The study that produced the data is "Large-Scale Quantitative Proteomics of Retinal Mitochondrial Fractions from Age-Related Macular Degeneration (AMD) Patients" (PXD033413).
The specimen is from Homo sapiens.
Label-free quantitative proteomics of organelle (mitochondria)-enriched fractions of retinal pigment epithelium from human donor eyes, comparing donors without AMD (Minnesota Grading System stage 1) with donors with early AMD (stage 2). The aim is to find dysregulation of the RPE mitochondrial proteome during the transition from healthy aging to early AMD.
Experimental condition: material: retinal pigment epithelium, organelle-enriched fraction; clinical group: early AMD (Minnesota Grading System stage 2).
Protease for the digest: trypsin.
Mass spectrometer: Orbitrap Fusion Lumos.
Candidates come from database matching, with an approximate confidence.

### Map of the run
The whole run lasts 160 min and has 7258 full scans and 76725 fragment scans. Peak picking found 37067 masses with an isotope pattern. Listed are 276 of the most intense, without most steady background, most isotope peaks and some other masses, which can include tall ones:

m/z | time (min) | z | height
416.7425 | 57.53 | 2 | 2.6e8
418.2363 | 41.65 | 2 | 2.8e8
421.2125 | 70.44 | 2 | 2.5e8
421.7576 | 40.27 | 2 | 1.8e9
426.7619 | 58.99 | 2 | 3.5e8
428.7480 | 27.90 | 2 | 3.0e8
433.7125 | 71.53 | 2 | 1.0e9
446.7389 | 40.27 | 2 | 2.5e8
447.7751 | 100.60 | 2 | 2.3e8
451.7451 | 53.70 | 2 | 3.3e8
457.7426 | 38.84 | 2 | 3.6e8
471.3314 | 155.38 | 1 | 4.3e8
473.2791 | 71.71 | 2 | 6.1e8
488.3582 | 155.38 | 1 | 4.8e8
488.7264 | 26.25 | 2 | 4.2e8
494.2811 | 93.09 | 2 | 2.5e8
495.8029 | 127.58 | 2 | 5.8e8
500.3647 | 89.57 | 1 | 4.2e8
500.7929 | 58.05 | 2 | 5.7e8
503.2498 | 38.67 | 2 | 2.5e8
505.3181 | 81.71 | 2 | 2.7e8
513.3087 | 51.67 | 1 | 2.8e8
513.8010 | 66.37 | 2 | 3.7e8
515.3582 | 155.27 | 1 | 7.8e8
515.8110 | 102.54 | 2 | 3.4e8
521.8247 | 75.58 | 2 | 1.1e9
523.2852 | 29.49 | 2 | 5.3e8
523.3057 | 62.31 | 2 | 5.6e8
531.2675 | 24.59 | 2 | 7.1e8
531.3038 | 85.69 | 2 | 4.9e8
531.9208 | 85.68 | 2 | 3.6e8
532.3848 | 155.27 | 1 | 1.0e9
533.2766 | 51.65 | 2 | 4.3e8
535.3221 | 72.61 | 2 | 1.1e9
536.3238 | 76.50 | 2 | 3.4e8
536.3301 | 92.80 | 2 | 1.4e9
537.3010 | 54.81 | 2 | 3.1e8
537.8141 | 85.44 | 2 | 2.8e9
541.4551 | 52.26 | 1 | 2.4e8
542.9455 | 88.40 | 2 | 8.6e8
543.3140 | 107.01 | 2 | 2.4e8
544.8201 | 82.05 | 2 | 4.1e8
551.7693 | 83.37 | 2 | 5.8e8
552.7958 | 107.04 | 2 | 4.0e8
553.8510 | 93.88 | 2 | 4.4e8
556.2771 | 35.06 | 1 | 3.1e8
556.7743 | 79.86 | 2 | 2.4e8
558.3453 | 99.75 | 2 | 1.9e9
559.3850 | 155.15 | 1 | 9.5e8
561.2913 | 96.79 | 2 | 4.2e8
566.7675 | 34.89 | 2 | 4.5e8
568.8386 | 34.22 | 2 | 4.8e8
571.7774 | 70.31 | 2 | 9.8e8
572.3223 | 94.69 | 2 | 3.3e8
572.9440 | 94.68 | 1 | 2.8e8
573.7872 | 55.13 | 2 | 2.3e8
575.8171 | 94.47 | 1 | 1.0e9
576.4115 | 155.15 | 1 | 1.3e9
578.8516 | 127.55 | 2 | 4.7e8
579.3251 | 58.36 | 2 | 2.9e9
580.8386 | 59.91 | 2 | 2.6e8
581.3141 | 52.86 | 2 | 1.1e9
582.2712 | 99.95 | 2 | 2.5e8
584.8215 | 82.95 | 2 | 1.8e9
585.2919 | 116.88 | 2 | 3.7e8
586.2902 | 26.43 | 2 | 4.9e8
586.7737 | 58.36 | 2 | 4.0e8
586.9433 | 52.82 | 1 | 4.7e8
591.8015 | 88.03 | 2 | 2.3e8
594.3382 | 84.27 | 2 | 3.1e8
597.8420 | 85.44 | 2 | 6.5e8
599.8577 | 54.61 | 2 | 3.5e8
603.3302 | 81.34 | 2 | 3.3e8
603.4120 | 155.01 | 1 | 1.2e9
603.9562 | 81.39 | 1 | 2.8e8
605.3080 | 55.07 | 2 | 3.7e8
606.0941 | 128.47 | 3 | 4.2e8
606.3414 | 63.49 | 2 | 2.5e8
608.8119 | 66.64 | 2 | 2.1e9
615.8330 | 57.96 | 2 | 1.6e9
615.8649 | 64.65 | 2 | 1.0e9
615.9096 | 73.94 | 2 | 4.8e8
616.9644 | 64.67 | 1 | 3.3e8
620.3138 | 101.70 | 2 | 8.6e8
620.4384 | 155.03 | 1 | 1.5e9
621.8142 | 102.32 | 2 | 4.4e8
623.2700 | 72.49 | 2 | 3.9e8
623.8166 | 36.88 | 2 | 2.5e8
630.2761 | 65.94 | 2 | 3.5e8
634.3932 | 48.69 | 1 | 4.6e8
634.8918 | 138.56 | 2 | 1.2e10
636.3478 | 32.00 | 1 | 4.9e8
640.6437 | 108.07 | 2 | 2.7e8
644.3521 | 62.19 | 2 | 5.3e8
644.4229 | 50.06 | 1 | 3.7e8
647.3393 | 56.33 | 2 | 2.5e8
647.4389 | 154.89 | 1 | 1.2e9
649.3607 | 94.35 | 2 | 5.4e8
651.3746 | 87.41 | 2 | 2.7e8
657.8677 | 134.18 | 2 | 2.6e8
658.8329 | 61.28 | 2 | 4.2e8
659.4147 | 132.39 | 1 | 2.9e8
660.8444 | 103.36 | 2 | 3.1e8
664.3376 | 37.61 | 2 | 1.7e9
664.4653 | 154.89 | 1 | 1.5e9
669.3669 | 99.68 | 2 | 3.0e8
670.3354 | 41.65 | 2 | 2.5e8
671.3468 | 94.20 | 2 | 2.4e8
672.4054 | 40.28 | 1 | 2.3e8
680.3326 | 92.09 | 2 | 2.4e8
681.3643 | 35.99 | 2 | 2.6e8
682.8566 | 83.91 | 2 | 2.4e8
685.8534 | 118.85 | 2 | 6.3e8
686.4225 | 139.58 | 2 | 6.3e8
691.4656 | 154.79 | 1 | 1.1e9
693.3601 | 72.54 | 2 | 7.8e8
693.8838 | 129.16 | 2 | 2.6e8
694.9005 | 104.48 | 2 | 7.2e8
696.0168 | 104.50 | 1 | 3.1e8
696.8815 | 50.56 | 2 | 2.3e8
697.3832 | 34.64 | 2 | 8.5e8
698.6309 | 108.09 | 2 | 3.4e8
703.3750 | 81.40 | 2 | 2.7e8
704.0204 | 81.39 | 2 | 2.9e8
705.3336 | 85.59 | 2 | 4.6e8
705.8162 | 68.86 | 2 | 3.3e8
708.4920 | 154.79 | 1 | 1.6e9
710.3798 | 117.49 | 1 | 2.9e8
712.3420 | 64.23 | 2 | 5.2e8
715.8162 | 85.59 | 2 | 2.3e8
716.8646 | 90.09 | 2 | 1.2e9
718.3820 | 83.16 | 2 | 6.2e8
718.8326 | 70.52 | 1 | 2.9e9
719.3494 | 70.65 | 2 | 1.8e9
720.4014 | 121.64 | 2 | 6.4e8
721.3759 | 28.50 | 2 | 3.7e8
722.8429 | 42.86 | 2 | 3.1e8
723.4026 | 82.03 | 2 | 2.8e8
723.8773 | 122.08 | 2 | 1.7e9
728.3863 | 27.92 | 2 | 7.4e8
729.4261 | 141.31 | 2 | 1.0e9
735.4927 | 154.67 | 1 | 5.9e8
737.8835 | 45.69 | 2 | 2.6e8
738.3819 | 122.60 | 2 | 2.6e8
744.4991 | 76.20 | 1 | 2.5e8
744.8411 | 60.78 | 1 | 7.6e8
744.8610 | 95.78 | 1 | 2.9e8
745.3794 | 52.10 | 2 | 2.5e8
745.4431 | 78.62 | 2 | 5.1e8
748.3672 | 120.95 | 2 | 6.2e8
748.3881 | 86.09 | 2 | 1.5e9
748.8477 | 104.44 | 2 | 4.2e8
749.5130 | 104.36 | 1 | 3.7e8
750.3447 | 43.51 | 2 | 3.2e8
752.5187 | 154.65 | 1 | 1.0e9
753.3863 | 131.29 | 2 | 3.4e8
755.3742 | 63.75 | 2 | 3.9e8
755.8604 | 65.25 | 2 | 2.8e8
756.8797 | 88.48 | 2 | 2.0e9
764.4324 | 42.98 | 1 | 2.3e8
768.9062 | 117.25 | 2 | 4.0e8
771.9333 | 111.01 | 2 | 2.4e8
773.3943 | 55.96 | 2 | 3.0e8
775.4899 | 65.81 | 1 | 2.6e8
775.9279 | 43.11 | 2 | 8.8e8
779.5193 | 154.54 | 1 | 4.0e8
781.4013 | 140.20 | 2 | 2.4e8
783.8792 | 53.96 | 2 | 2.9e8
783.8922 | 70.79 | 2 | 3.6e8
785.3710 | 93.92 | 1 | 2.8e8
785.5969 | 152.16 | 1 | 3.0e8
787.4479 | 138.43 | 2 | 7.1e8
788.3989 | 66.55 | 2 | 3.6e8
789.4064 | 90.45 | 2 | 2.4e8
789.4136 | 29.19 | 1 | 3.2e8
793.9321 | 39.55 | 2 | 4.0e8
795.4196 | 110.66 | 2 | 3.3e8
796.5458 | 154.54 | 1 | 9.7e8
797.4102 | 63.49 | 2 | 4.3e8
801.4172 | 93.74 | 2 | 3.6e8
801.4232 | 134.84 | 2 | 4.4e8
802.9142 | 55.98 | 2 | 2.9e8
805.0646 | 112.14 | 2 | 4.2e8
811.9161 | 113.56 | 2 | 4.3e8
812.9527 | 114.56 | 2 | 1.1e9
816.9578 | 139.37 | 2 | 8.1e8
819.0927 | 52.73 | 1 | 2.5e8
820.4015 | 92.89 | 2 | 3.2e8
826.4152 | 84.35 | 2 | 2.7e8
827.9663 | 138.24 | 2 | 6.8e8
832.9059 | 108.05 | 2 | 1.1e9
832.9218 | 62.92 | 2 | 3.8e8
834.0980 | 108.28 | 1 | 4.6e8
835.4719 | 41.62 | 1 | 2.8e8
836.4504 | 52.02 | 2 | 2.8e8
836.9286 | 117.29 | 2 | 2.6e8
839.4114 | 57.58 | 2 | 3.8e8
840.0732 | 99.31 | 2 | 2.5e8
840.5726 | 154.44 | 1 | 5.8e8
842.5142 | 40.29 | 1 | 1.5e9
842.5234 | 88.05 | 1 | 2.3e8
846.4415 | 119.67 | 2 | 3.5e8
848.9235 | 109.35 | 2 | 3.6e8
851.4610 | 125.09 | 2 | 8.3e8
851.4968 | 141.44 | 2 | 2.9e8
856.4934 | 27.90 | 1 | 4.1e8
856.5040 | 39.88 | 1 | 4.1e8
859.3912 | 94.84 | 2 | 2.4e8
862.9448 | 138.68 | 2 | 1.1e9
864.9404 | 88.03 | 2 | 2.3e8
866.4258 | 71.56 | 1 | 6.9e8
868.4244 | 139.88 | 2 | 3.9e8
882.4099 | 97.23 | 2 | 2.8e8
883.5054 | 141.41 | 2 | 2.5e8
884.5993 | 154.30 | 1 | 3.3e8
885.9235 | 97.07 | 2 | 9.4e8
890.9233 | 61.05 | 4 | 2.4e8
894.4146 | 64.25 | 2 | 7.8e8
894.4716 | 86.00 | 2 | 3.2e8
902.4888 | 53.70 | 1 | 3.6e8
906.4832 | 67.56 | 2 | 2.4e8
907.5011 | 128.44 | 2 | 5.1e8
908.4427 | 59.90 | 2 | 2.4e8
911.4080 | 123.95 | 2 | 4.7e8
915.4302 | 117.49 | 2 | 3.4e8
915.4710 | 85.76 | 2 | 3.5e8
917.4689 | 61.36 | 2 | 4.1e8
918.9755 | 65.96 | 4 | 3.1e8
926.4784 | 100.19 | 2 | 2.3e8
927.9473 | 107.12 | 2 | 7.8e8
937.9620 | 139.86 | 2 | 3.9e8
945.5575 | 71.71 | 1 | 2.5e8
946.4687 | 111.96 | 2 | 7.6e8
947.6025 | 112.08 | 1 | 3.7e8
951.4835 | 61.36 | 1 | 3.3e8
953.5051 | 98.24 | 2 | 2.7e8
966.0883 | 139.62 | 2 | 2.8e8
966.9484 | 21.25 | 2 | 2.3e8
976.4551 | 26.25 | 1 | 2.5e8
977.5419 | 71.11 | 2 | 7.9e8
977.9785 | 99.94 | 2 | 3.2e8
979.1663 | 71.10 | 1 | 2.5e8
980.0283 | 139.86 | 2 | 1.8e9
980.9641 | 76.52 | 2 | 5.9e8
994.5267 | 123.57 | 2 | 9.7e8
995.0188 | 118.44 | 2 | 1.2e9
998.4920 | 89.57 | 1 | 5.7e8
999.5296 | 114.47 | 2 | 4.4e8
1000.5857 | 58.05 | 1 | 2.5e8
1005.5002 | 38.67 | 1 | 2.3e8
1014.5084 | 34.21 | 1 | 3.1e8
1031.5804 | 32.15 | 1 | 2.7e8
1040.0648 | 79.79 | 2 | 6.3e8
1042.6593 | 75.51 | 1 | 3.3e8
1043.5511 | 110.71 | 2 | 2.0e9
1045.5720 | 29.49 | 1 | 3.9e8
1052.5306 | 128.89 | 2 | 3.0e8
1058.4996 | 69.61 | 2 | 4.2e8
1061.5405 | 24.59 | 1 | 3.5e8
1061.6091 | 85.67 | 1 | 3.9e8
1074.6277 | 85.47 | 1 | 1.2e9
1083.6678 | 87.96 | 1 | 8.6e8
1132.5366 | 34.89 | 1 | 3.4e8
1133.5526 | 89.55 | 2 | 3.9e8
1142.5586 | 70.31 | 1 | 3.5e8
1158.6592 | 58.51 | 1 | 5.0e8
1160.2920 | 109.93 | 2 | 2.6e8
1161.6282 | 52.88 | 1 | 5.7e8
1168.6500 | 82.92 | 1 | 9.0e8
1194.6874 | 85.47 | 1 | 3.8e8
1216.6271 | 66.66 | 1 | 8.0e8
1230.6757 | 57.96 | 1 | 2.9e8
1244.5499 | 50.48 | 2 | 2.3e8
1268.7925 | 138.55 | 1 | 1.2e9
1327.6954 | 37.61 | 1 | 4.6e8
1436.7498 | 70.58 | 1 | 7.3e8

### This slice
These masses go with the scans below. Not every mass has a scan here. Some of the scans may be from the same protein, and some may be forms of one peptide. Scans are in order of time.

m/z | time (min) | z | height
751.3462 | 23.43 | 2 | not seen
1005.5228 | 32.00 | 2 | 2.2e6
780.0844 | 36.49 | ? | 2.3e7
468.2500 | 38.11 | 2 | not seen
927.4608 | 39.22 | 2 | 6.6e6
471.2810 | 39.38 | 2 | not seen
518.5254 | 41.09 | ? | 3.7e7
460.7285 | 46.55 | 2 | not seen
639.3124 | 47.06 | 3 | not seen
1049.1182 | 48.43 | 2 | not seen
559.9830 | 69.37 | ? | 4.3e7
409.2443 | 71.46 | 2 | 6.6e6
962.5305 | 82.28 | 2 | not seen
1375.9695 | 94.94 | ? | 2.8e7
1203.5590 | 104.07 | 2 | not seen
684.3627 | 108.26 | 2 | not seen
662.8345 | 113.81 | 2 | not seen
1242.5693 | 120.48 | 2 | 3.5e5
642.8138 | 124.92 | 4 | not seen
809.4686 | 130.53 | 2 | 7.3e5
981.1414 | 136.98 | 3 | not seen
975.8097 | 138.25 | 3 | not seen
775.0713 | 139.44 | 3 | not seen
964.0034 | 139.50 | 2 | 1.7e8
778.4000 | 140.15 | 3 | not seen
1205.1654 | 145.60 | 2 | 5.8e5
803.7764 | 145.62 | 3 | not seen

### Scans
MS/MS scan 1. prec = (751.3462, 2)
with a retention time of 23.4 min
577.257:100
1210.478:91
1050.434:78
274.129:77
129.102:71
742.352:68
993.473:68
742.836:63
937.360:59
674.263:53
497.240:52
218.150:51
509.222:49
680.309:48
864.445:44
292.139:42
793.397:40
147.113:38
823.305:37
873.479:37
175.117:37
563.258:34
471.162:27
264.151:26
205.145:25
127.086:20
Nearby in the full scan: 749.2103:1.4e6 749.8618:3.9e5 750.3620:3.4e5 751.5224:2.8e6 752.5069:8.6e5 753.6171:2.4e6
Peaks accounted for: 147.11 = y1 +K, 218.15 = y2 +A, 509.22 = y4 +C(+57.02)M, 680.31 = b5, 793.40 = b6 +I, 864.45 = b7 +A, 993.47 = b8 +E, 497.24 = b8^2, 577.26 = b9^2 +C(+57.02), 129.10 = y1-18, 742.35 = p-18^2, 742.84 = p-17^2
Candidate sequences: {"EREQHIAEC(+57.02)MAK": "firm, 98%"}
From: Large ribosomal subunit protein mL64 (GADD45GIP1, Q8TAE8)

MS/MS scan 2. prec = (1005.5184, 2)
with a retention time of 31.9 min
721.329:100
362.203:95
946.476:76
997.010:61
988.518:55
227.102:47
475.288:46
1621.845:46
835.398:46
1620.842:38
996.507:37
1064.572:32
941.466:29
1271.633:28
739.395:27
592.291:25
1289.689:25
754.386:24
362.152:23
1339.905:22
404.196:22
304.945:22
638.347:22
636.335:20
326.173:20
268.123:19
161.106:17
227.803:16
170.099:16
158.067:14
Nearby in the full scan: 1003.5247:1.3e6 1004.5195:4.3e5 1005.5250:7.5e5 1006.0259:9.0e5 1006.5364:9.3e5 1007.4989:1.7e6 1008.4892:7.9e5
Peaks accounted for: 362.20 = y3 +SQK, 475.29 = y4 +I, 638.35 = y5 +Y, 739.40 = y6 +T, 1064.57 = y9 +PEV, 1289.69 = y11 +PK, 592.29 = b5, 721.33 = b6 +E, 946.48 = b8 +PK, 1271.63 = b11 +PEV, 996.51 = p-18^2, 997.01 = p-17^2, 227.10 = int EP, 326.17 = int PEV
Candidate sequences: {"RASYNEPKPEVTYISQK": "good, 90%"}
From: Testis-expressed protein 2 (TEX2, Q8IWB9)

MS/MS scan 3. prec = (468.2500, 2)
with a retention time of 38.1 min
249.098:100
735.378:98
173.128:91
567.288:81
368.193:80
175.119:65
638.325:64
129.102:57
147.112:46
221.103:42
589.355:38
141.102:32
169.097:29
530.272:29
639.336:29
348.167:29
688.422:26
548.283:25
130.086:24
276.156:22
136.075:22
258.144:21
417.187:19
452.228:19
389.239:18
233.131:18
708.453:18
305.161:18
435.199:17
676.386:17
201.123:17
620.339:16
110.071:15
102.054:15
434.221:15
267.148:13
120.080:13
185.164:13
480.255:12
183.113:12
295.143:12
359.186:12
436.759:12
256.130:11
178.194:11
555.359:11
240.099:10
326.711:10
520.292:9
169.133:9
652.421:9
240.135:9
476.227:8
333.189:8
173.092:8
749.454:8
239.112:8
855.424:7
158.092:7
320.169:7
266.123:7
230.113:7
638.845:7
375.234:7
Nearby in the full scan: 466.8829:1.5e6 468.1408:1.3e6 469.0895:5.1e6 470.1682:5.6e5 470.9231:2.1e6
Peaks accounted for: 175.12 = y1 +R, 333.19 = y3 +GT, 480.26 = y4 +F, 567.29 = y5 +S, 638.33 = y6 +A, 735.38 = y7 +P, 368.19 = y7^2, 201.12 = b2 +SI, 158.09 = y1-17, 359.19 = y7-18^2, 183.11 = b2-18, 173.13 = a2, 256.13 = int PAS, 120.08 = F immonium
Candidate sequences: {"SIPASFGTR": "firm, 99%"}
From: ATP-binding cassette sub-family A member 2 (ABCA2, Q9BZC7)

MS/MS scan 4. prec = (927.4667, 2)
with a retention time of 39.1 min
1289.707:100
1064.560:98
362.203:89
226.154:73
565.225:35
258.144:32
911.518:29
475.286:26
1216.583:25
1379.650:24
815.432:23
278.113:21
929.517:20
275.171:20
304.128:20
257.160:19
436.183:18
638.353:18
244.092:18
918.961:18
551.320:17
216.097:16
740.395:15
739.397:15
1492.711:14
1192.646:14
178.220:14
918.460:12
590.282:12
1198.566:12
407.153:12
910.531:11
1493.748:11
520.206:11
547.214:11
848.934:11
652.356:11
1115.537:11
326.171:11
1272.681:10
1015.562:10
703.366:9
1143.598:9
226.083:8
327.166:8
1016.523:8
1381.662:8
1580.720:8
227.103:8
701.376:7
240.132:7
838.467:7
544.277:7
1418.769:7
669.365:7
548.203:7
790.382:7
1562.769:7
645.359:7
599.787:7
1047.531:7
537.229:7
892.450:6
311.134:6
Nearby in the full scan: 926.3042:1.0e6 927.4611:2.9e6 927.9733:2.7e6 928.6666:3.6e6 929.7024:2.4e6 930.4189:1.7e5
Compared with scan 2, this peptide measures about 156.10 Da lighter. The peaks in common include that scan's y3, y4, y5, y6, y9 and y11. Shifted by that mass: scan 2's b5 to 436.18 (b4 here), b6 to 565.23 (b5 here), b8 to 790.38 (b7 here), b11 to 1115.54 (b10 here).
Peaks accounted for: 275.17 = y2 +QK, 362.20 = y3 +S, 475.29 = y4 +I, 638.35 = y5 +Y, 739.40 = y6 +T, 838.47 = y7 +V, 1064.56 = y9 +PE, 1192.65 = y10 +K, 1289.71 = y11 +P, 645.36 = y11^2, 436.18 = b4, 565.23 = b5 +E, 790.38 = b7 +PK, 1115.54 = b10 +PEV, 1216.58 = b11 +T, 1379.65 = b12 +Y, 257.16 = y2-18, 258.14 = y2-17, 1047.53 = y9-17, 1272.68 = y11-17, 304.13 = b3-18, 547.21 = b5-18, 548.20 = b5-17, 1198.57 = b11-18, 599.79 = b11-18^2, 537.23 = a5, 918.46 = p-18^2, 918.96 = p-17^2, 216.10 = int SQ, 226.08 = int NE-18, 226.15 = int PK, 227.10 = int EP, 244.09 = int NE, 278.11 = int YN, 326.17 = int PEV, 407.15 = int YNE, 551.32 = int PKPEV, 590.28 = int PEVTY, 703.37 = int PEVTYI
Candidate sequences: {"ASYNEPKPEVTYISQK": "firm, 99%"}
From: Testis-expressed protein 2 (TEX2, Q8IWB9)

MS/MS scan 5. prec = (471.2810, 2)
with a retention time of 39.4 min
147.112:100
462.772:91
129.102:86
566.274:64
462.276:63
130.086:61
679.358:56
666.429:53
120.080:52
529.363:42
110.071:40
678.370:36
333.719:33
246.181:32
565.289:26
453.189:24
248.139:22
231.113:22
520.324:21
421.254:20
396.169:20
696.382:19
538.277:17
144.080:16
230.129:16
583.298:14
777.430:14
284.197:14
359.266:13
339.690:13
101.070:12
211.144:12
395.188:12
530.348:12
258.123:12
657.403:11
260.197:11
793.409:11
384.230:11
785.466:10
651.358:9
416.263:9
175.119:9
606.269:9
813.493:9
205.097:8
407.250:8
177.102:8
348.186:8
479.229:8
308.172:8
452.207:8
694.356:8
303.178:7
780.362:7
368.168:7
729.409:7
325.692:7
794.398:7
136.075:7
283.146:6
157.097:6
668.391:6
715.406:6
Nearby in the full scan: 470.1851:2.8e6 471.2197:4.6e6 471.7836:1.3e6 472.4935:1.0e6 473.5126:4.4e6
Peaks accounted for: 147.11 = y1 +K, 246.18 = y2 +V, 359.27 = y3 +L, 529.36 = y5 +GL, 666.43 = y6 +H, 333.72 = y6^2, 813.49 = y7 +F, 407.25 = y7^2, 583.30 = b5, 696.38 = b6 +L, 129.10 = y1-18, 130.09 = y1-17, 258.12 = b2-18, 395.19 = b3-18, 396.17 = b3-17, 452.21 = b4-18, 453.19 = b4-17, 565.29 = b5-18, 566.27 = b5-17, 283.15 = b5-18^2, 678.37 = b6-18, 679.36 = b6-17, 339.69 = b6-18^2, 777.43 = b7-18, 101.07 = a1, 248.14 = a2, 668.39 = a6, 462.28 = p-18^2, 462.77 = p-17^2, 284.20 = int GLL, 308.17 = int HGL, 421.25 = int HGLL, 110.07 = H immonium, 120.08 = F immonium
Candidate sequences: {"QFHGLLVK": "firm, 99%"}
From: ATP-binding cassette sub-family A member 2 (ABCA2, Q9BZC7)

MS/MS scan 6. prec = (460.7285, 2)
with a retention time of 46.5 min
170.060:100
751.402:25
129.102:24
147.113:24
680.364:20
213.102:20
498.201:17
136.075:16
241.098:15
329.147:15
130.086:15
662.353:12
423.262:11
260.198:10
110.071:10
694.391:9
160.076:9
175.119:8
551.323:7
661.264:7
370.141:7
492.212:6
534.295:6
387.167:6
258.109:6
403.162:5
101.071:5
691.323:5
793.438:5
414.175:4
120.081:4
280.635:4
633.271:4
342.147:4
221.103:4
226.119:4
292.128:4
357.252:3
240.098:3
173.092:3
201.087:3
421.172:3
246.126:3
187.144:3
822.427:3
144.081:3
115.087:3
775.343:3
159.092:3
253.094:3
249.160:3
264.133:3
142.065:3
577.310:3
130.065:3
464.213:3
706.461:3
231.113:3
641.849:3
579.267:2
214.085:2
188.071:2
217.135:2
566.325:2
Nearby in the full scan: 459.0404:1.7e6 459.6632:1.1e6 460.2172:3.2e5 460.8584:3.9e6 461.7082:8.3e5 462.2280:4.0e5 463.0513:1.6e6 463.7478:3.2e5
Peaks accounted for: none made
Candidate sequences: none found

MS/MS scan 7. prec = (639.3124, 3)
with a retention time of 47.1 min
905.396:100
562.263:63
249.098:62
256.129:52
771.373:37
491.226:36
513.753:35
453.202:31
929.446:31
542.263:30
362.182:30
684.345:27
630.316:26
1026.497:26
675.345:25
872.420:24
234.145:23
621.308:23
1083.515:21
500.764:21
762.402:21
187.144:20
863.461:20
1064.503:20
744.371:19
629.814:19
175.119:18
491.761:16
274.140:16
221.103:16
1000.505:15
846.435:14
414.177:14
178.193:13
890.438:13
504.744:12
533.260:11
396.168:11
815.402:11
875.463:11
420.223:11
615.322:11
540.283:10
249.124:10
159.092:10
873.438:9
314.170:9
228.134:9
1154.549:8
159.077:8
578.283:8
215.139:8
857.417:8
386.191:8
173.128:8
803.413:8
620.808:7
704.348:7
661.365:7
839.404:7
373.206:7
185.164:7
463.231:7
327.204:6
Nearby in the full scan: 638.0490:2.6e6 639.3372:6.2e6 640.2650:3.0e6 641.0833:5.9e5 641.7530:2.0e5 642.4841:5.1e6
Peaks accounted for: 175.12 = y1 +R, 540.28 = y4 +HLD, 684.35 = y6 +GS, 771.37 = y7 +S, 386.19 = y7^2, 872.42 = y8 +T, 929.45 = y9 +G, 1026.50 = y10 +P, 513.75 = y10^2, 1083.52 = y11 +G, 542.26 = y11^2, 1154.55 = y12 +A, 249.10 = b2 +(-17.03)-QH, 362.18 = b3 +L, 491.23 = b4 +E, 562.26 = b5 +A, 675.35 = b6 +L, 890.44 = b9 +SAG, 504.74 = y10-18^2, 533.26 = y11-18^2, 704.35 = y15-18^2, 744.37 = b7-18, 815.40 = b8-18, 221.10 = a2, 463.23 = a4, 159.08 = int SA, 256.13 = int PGT, 314.17 = int LEA
Candidate sequences: {"(-17.03)-QHLEALSAGPGTSGSHLDR": "firm, 99%"}
From: ATP-binding cassette sub-family A member 2 (ABCA2, Q9BZC7)

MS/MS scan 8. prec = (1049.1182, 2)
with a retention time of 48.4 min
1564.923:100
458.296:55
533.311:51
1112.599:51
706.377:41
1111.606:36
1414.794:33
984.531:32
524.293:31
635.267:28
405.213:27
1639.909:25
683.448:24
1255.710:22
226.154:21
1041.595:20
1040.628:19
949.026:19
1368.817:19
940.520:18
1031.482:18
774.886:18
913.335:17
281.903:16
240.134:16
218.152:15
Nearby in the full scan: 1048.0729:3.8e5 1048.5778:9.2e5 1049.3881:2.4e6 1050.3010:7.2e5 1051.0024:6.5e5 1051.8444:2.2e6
Peaks accounted for: 458.30 = y4, 683.45 = y6 +PK, 1041.60 = y9 +TEQ, 1255.71 = y11 +TL, 1368.82 = y12 +L, 1564.92 = y14 +PV, 405.21 = b3 +KFE, 533.31 = b4 +K, 1414.79 = b12, 1639.91 = b14 +PK, 226.15 = int KP
Candidate sequences: {"KFEKPVLTLTEQPKPLTK": "good, 90%"}
From: GATOR2 complex protein MIOS (MIOS, Q9NXC5)

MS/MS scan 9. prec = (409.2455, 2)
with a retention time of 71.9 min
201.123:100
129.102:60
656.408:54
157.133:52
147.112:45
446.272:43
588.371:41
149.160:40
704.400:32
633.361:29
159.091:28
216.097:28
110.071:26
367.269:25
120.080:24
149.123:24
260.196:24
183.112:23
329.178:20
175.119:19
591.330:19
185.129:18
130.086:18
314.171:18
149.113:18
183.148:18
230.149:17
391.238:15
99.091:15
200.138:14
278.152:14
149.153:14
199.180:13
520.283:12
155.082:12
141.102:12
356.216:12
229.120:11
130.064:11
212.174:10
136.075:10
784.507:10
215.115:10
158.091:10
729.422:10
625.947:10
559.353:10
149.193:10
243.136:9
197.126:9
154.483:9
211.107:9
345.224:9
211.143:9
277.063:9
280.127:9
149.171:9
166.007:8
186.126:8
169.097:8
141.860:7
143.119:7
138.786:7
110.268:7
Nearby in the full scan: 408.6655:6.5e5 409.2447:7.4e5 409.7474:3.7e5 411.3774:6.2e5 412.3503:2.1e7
Peaks accounted for: 147.11 = y1 +K, 278.15 = y2 +M, 391.24 = y3 +L, 520.28 = y4 +E, 633.36 = y5 +L, 704.40 = y6 +A, 185.13 = b2 +LA, 129.10 = y1-18, 130.09 = y1-17, 157.13 = a2
Candidate sequences: {"LALELMK": "firm, 99%"}
From: Protein sel-1 homolog 3 (SEL1L3, Q68CR1)

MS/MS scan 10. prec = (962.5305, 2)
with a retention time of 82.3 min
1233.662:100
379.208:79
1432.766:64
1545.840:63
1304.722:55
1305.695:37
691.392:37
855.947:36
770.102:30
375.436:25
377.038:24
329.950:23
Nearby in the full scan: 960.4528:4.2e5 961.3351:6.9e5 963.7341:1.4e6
Peaks accounted for: 1233.66 = y10, 1304.72 = y11 +A, 1432.77 = y12 +Q, 1545.84 = y13 +I, 379.21 = b3 +LQH, 691.39 = b6 +IQA
Candidate sequences: {"LQHIQAPLSWELVRPH": "good, 90%"}
From: Thiol S-methyltransferase TMT1A (TMT1A, Q9H8H3)

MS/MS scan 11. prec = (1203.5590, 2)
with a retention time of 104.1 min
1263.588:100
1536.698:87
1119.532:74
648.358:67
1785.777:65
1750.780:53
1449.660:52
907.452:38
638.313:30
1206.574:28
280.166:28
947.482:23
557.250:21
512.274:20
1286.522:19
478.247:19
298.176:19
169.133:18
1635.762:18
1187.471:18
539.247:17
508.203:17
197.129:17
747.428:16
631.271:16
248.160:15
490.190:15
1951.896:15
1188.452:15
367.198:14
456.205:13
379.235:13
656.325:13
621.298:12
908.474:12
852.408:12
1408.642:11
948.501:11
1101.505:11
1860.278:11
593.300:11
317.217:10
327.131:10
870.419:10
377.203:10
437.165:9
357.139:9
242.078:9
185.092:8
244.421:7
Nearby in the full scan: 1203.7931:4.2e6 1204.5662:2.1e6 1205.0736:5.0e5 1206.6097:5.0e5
Peaks accounted for: 248.16 = y2 +TK, 377.20 = y3 +E, 478.25 = y4 +T, 648.36 = y6 +GL, 747.43 = y7 +V, 907.45 = y8 +C(+57.02), 1119.53 = y10 +PD, 1206.57 = y11 +S, 1263.59 = y12 +G, 1449.66 = y13 +W, 1536.70 = y14 +S, 1635.76 = y15 +V, 1750.78 = y16 +D, 357.14 = b4, 456.21 = b5 +V, 557.25 = b6 +T, 656.33 = b7 +V, 870.42 = b9 +DV, 1101.51 = y10-18, 242.08 = b3-18, 539.25 = b6-18, 638.31 = b7-18, 852.41 = b9-18, 169.13 = int PV-28, 185.09 = int SP, 197.13 = int PV, 280.17 = int PVT-18, 298.18 = int PVT, 512.27 = int PVTVD
Candidate sequences: {"GDSPVTVDVSWGSPDC(+57.02)VGLTETK": "firm, 99%"}
From: Stromal interaction molecule 2 (STIM2, Q9P246)

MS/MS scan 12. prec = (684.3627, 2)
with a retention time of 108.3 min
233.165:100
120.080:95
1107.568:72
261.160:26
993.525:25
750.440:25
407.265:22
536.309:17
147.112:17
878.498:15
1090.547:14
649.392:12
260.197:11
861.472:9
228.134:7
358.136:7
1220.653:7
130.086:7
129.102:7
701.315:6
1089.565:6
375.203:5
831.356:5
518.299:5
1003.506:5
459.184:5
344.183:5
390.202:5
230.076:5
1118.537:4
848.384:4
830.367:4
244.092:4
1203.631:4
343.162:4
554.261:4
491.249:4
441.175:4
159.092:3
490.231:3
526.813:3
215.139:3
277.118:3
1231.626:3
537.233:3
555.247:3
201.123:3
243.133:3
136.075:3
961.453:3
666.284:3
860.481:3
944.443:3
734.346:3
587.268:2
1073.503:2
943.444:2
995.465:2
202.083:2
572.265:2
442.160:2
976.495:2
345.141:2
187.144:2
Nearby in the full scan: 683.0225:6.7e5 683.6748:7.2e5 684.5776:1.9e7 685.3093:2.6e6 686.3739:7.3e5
Peaks accounted for: 147.11 = y1 +K, 260.20 = y2 +L, 407.27 = y3 +F, 536.31 = y4 +E, 649.39 = y5 +L, 750.44 = y6 +T, 878.50 = y7 +Q, 993.53 = y8 +D, 1107.57 = y9 +N, 1220.65 = y10 +L, 261.16 = b2 +FL, 375.20 = b3 +N, 490.23 = b4 +D, 129.10 = y1-18, 130.09 = y1-17, 518.30 = y4-18, 860.48 = y7-18, 861.47 = y7-17, 976.50 = y8-17, 1089.57 = y9-18, 1090.55 = y9-17, 1203.63 = y10-17, 943.44 = b8-18, 944.44 = b8-17, 233.17 = a2, 187.14 = int TL-28, 202.08 = int ND-28, 215.14 = int TL, 228.13 = int LN, 230.08 = int ND, 243.13 = int LE, 244.09 = int DQ, 277.12 = int EF, 343.16 = int LND, 344.18 = int TLE, 345.14 = int DQT, 358.14 = int NDQ, 390.20 = int LEF, 459.18 = int NDQT, 491.25 = int TLEF, 120.08 = F immonium
Candidate sequences: {"FLNDQTLEFLK": "firm, 99%"}
From: Collectrin (CLTRN, Q9HBJ8)

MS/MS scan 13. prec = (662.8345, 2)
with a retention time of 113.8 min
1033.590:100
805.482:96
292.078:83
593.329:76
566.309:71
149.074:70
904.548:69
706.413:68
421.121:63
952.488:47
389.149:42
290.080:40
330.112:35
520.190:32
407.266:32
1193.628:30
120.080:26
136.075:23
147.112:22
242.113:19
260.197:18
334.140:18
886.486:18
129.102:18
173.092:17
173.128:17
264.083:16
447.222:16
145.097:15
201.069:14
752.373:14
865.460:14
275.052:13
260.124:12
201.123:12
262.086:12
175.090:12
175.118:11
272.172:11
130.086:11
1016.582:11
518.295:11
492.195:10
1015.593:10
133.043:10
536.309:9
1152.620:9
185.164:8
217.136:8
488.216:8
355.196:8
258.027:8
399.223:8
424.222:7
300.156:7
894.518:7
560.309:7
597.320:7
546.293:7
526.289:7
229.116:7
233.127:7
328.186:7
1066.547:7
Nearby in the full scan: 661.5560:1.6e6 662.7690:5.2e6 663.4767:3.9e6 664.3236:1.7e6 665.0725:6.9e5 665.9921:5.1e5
Peaks accounted for: 147.11 = y1 +K, 260.20 = y2 +L, 407.27 = y3 +F, 536.31 = y4 +E, 593.33 = y5 +G, 706.41 = y6 +L, 805.48 = y7 +V, 904.55 = y8 +V, 1033.59 = y9 +E, 1193.63 = y10 +C(+57.02), 597.32 = y10^2, 292.08 = b2 +MC(+57.02), 421.12 = b3 +E, 520.19 = b4 +V, 129.10 = y1-18, 130.09 = y1-17, 518.30 = y4-18, 264.08 = a2, 492.20 = a4, 201.12 = int EV-28, 229.12 = int EV, 262.09 = int C(+57.02)E-28, 290.08 = int C(+57.02)E, 300.16 = int LGE, 328.19 = int EVV, 334.14 = int GEF, 389.15 = int C(+57.02)EV, 399.22 = int VLGE, 447.22 = int LGEF, 488.22 = int C(+57.02)EVV, 120.08 = F immonium, 133.04 = C(cam) immonium
Candidate sequences: {"MC(+57.02)EVVLGEFLK": "firm, 99%"}
From: Protein VAC14 homolog (VAC14, Q08AM6)

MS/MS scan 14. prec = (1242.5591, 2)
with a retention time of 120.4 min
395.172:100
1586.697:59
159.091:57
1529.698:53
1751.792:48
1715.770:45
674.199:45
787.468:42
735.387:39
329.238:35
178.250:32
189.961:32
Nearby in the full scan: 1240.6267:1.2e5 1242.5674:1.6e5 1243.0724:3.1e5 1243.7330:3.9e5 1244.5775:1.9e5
Peaks accounted for: 1586.70 = y13, 1715.77 = y14 +E, 1529.70 = b12, 395.17 = b3-18, 159.09 = W immonium
Candidate sequences: {"EPWVEQEGPQYWEWTTGYAK": "tentative, 60%"}
From: HLA class I histocompatibility antigen, alpha chain F (HLA-F, P30511), if the peptide is right

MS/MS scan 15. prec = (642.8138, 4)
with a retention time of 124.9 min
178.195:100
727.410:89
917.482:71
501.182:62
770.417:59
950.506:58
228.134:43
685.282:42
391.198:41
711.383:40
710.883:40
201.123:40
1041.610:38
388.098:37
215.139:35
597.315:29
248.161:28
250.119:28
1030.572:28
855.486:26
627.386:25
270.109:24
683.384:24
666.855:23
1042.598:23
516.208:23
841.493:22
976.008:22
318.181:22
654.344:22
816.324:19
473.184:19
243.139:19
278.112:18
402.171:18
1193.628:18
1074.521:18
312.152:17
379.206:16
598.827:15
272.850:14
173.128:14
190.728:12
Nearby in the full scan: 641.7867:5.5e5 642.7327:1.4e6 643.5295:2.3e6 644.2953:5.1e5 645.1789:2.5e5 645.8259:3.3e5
Peaks accounted for: 248.16 = y2 +TK, 683.38 = y6, 770.42 = y7 +S, 917.48 = y8 +F, 1030.57 = y9 +I, 1193.63 = y10 +Y, 597.32 = y10^2, 654.34 = y11^2 +N, 710.88 = y12^2 +L, 685.28 = b6-18, 816.32 = b7-18, 516.21 = b9-18^2, 391.20 = int LNY, 711.38 = y12^2 iso1
Candidate sequences: {"EENKSDMNTVLNYIFSHAQVTK": "good, 90%"}
From: Acetyl-CoA carboxylase 1 (ACACA, Q13085)

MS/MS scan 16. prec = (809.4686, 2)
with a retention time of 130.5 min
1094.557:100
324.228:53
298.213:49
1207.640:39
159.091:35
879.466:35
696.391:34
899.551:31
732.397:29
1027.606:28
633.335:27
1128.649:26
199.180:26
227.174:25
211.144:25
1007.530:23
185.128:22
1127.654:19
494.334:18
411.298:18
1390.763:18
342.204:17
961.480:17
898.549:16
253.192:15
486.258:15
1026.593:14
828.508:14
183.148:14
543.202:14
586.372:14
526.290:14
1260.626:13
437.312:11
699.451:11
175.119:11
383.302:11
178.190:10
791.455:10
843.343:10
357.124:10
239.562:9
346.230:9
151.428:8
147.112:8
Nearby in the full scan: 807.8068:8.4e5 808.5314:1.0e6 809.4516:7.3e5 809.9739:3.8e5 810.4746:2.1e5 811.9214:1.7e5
Peaks accounted for: 175.12 = y1 +R, 633.34 = y6, 732.40 = y7 +V, 879.47 = y8 +F, 1007.53 = y9 +Q, 1094.56 = y10 +S, 1207.64 = y11 +L, 185.13 = b2 +LA, 298.21 = b3 +L, 411.30 = b4 +L, 383.30 = a4
Candidate sequences: {"LALLLSQFVGSQSVR": "firm, 99%"}
From: Nuclear pore complex protein Nup98-Nup96 (NUP98, P52948)
Probably co-isolated: LLDFTQAQILQGLR (2+, m/z 808.46): 227.17 = b2, 342.20 = b3, 699.45 = y6, 898.55 = y8, 1127.65 = y10

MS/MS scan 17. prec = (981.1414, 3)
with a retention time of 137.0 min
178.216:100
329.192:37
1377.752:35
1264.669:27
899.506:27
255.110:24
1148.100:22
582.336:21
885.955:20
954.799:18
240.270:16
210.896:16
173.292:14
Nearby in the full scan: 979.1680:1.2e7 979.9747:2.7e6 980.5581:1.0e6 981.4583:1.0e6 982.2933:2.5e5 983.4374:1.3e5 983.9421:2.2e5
Peaks accounted for: 329.19 = y3 +PGR, 582.34 = y6 +PGV, 899.51 = y9 +GIF, 1264.67 = y12 +HLD, 1377.75 = y13 +L
Candidate sequences: {"AEEM(+15.99)GNPDASYNLGVLHLDGIFPGVPGR": "tentative, 60%"}
From: Protein sel-1 homolog 3 (SEL1L3, Q68CR1), if the peptide is right

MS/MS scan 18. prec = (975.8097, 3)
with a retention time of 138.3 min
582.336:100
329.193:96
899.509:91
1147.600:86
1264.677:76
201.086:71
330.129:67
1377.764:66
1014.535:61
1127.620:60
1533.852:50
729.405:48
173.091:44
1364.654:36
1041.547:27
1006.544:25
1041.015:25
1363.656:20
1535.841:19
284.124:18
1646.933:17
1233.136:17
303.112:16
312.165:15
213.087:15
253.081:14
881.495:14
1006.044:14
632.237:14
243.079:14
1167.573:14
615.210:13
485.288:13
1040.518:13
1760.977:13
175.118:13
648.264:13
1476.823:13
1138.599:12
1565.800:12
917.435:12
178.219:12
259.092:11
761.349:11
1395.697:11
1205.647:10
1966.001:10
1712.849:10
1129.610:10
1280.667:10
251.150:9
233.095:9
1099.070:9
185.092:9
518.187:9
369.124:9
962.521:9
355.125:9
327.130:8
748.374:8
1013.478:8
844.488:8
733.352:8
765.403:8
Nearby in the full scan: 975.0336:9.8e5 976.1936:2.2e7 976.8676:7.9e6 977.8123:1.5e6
Peaks accounted for: 175.12 = y1 +R, 329.19 = y3 +PG, 485.29 = y5 +GV, 582.34 = y6 +P, 729.41 = y7 +F, 899.51 = y9 +GI, 1014.54 = y10 +D, 1127.62 = y11 +L, 1264.68 = y12 +H, 1377.76 = y13 +L, 1476.82 = y14 +V, 1533.85 = y15 +G, 1646.93 = y16 +L, 1760.98 = y17 +N, 962.52 = y18^2 +Y, 1006.04 = y19^2 +S, 1041.55 = y20^2 +A, 1099.07 = y21^2 +D, 1147.60 = y22^2 +P, 1233.14 = y24^2 +GN, 201.09 = b2 +AE, 330.13 = b3 +E, 518.19 = b5 +MG, 632.24 = b6 +N, 312.17 = y3-17, 1138.60 = y22-18^2, 615.21 = b6-17, 173.09 = a2, 185.09 = int PD-28, 213.09 = int PD, 251.15 = int LH, 259.09 = int EE, 284.12 = int PDA, 303.11 = int MGN, 327.13 = int NPD, 648.26 = int PDASYN, 1006.54 = y19^2 iso1
Candidate sequences: {"AEEMGNPDASYNLGVLHLDGIFPGVPGR": "firm, 99%"}
From: Protein sel-1 homolog 3 (SEL1L3, Q68CR1)

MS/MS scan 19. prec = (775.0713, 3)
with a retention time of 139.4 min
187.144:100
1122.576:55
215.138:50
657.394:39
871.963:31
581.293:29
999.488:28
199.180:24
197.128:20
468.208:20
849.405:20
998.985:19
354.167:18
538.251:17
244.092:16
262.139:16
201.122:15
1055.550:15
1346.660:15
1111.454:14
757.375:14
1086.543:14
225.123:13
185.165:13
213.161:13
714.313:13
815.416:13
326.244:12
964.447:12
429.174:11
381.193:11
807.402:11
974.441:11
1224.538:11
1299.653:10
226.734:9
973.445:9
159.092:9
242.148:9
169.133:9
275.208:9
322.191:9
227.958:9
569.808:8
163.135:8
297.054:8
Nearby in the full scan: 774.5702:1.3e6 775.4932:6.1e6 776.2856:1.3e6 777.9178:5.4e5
Peaks accounted for: 275.21 = y2 +KK, 657.39 = y6, 815.42 = y14^2, 871.96 = y15^2 +I, 225.12 = b2 +(-18.01)-EL, 354.17 = b3 +E, 468.21 = b4 +N, 581.29 = b5 +I, 197.13 = a2
Candidate sequences: {"(-18.01)-ELENIIQETEKELDPDGLKK": "tentative, 40%"}
From: Protein OS-9 (OS9, Q13438), if the peptide is right

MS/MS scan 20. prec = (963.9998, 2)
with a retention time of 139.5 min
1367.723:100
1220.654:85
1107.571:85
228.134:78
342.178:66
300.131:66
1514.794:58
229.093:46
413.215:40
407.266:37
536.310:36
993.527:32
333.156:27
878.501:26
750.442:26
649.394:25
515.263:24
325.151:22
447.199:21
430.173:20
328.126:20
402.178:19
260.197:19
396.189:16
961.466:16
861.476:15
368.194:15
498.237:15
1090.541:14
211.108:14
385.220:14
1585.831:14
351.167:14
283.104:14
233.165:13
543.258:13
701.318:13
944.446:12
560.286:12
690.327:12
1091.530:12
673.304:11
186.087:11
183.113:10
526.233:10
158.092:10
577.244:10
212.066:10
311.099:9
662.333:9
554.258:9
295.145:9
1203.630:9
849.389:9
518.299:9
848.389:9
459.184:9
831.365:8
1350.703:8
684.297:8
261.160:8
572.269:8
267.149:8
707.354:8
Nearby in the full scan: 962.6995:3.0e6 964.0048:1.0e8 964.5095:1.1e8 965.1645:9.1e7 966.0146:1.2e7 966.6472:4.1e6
Against scan 12, the neutral mass is about 559.27 Da heavier. Recurring here: scan 12's y3, y4, y5, y6, y7, y8, y9 and y10.
Peaks accounted for: 260.20 = y2 +LK, 407.27 = y3 +F, 536.31 = y4 +E, 649.39 = y5 +L, 750.44 = y6 +T, 878.50 = y7 +Q, 993.53 = y8 +D, 1107.57 = y9 +N, 1220.65 = y10 +L, 1367.72 = y11 +F, 1514.79 = y12 +F, 1585.83 = y13 +A, 228.13 = b2 +IN, 342.18 = b3 +N, 413.22 = b4 +A, 560.29 = b5 +F, 707.35 = b6 +F, 518.30 = y4-18, 861.48 = y7-17, 1090.54 = y9-17, 1203.63 = y10-17, 1350.70 = y11-17, 211.11 = b2-17, 325.15 = b3-17, 396.19 = b4-17, 543.26 = b5-17, 690.33 = b6-17, 385.22 = a4, 158.09 = int NA-28, 186.09 = int NA, 229.09 = int NN, 233.17 = int FL-28, 261.16 = int FL, 267.15 = int FF-28, 295.15 = int FF, 300.13 = int NNA, 333.16 = int NAF, 447.20 = int NNAF, 459.18 = int NDQT
Candidate sequences: {"INNAFFLNDQTLEFLK": "firm, 99%"}
From: Collectrin (CLTRN, Q9HBJ8)

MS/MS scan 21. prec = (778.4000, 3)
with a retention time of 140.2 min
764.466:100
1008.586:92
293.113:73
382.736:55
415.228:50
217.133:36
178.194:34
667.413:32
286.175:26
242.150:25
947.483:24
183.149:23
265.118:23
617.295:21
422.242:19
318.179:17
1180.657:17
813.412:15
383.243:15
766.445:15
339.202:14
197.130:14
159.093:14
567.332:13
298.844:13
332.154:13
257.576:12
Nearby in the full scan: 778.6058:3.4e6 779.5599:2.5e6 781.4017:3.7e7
Peaks accounted for: 667.41 = y7, 764.47 = y8 +P, 382.74 = y8^2, 1008.59 = y10 +PF, 293.11 = b2 +YE, 265.12 = a2, 197.13 = int PV, 286.18 = int LTA, 422.24 = int PPVGA, 617.30 = int PAFTAE
Candidate sequences: {"YEMPAFTAELTAPFPPVGAPVK": "tentative, 60%"}
From: Collagen alpha-1(VIII) chain (COL8A1, P27658), if the peptide is right

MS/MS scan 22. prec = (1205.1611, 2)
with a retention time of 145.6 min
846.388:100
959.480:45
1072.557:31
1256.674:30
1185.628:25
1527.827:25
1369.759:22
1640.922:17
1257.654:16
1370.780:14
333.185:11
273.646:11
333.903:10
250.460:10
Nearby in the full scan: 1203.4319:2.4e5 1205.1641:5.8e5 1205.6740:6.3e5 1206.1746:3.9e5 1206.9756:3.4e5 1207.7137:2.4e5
Peaks accounted for: 333.19 = y3 +TGR, 846.39 = y8, 959.48 = y9 +L, 1072.56 = y10 +L, 1185.63 = y11 +L, 1256.67 = y12 +A, 1369.76 = y13 +L, 1527.83 = y15 +SA, 1640.92 = y16 +L
Candidate sequences: {"VLQDVDVLSALALLLPQGAC(+57.02)TGR": "good, 90%"}
From: ATP-binding cassette sub-family A member 2 (ABCA2, Q9BZC7)

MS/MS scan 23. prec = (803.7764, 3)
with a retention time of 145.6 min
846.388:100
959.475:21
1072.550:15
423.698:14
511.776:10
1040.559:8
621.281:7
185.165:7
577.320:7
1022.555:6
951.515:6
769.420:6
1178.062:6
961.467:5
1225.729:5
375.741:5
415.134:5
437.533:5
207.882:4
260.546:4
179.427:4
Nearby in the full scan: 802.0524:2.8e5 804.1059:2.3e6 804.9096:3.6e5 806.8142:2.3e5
Same neutral mass as scan 22, at another charge and at about the same time. The peaks in common include that scan's y8, y9 and y10.
Peaks accounted for: 621.28 = y6, 846.39 = y8 +PQ, 423.70 = y8^2, 959.48 = y9 +L, 1072.55 = y10 +L, 769.42 = b7, 1040.56 = b10 +LSA, 951.52 = b9-18, 1022.56 = b10-18, 185.17 = a2
Candidate sequences: {"VLQDVDVLSALALLLPQGAC(+57.02)TGR": "good, 90%"}
From: ATP-binding cassette sub-family A member 2 (ABCA2, Q9BZC7)

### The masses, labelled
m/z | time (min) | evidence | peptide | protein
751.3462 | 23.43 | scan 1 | EREQHIAEC(+57.02)MAK | GADD45GIP1
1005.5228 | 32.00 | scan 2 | RASYNEPKPEVTYISQK | TEX2
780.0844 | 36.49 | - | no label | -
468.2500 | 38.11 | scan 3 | SIPASFGTR | ABCA2
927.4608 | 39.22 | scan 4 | ASYNEPKPEVTYISQK | TEX2
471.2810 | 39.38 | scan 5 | QFHGLLVK | ABCA2
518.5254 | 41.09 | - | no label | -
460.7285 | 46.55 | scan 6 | no label | -
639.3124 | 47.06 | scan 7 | (-17.03)-QHLEALSAGPGTSGSHLDR | ABCA2
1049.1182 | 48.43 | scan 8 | KFEKPVLTLTEQPKPLTK | MIOS
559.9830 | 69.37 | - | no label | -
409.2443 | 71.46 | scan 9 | LALELMK | SEL1L3
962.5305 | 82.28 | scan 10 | LQHIQAPLSWELVRPH | TMT1A
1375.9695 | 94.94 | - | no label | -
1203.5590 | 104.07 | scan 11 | GDSPVTVDVSWGSPDC(+57.02)VGLTETK | STIM2
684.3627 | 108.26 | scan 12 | FLNDQTLEFLK | CLTRN
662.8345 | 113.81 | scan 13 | MC(+57.02)EVVLGEFLK | VAC14
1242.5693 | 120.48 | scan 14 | EPWVEQEGPQYWEWTTGYAK (uncertain) | HLA-F, if the peptide is right
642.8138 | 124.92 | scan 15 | EENKSDMNTVLNYIFSHAQVTK | ACACA
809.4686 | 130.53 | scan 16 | LALLLSQFVGSQSVR | NUP98
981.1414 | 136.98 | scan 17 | AEEM(+15.99)GNPDASYNLGVLHLDGIFPGVPGR (uncertain) | SEL1L3, if the peptide is right
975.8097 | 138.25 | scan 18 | AEEMGNPDASYNLGVLHLDGIFPGVPGR | SEL1L3
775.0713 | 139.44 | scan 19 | (-18.01)-ELENIIQETEKELDPDGLKK (only a guess) | OS9, if the peptide is right
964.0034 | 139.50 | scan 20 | INNAFFLNDQTLEFLK | CLTRN
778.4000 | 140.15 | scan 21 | YEMPAFTAELTAPFPPVGAPVK (uncertain) | COL8A1, if the peptide is right
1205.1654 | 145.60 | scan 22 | VLQDVDVLSALALLLPQGAC(+57.02)TGR | ABCA2
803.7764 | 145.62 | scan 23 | VLQDVDVLSALALLLPQGAC(+57.02)TGR | ABCA2

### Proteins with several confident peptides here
- Scans 2 and 4: 2 peptides of Testis-expressed protein 2 (TEX2, Q8IWB9). These scans cover residues 591-607 of its 1127 residues.
- Scans 3, 5, 7, 22 and 23: 4 peptides of ATP-binding cassette sub-family A member 2 (ABCA2, Q9BZC7). These scans cover residues 125-143, 332-354, 1438-1445 and 1705-1713 of its 2435 residues.
- Scans 9 and 18: 2 peptides of Protein sel-1 homolog 3 (SEL1L3, Q68CR1). These scans cover residues 749-755 and 790-817 of its 1132 residues. Scan 17 may belong here too.
- Scans 12 and 20: 2 peptides of Collectrin (CLTRN, Q9HBJ8). These scans cover residues 112-127 of its 222 residues.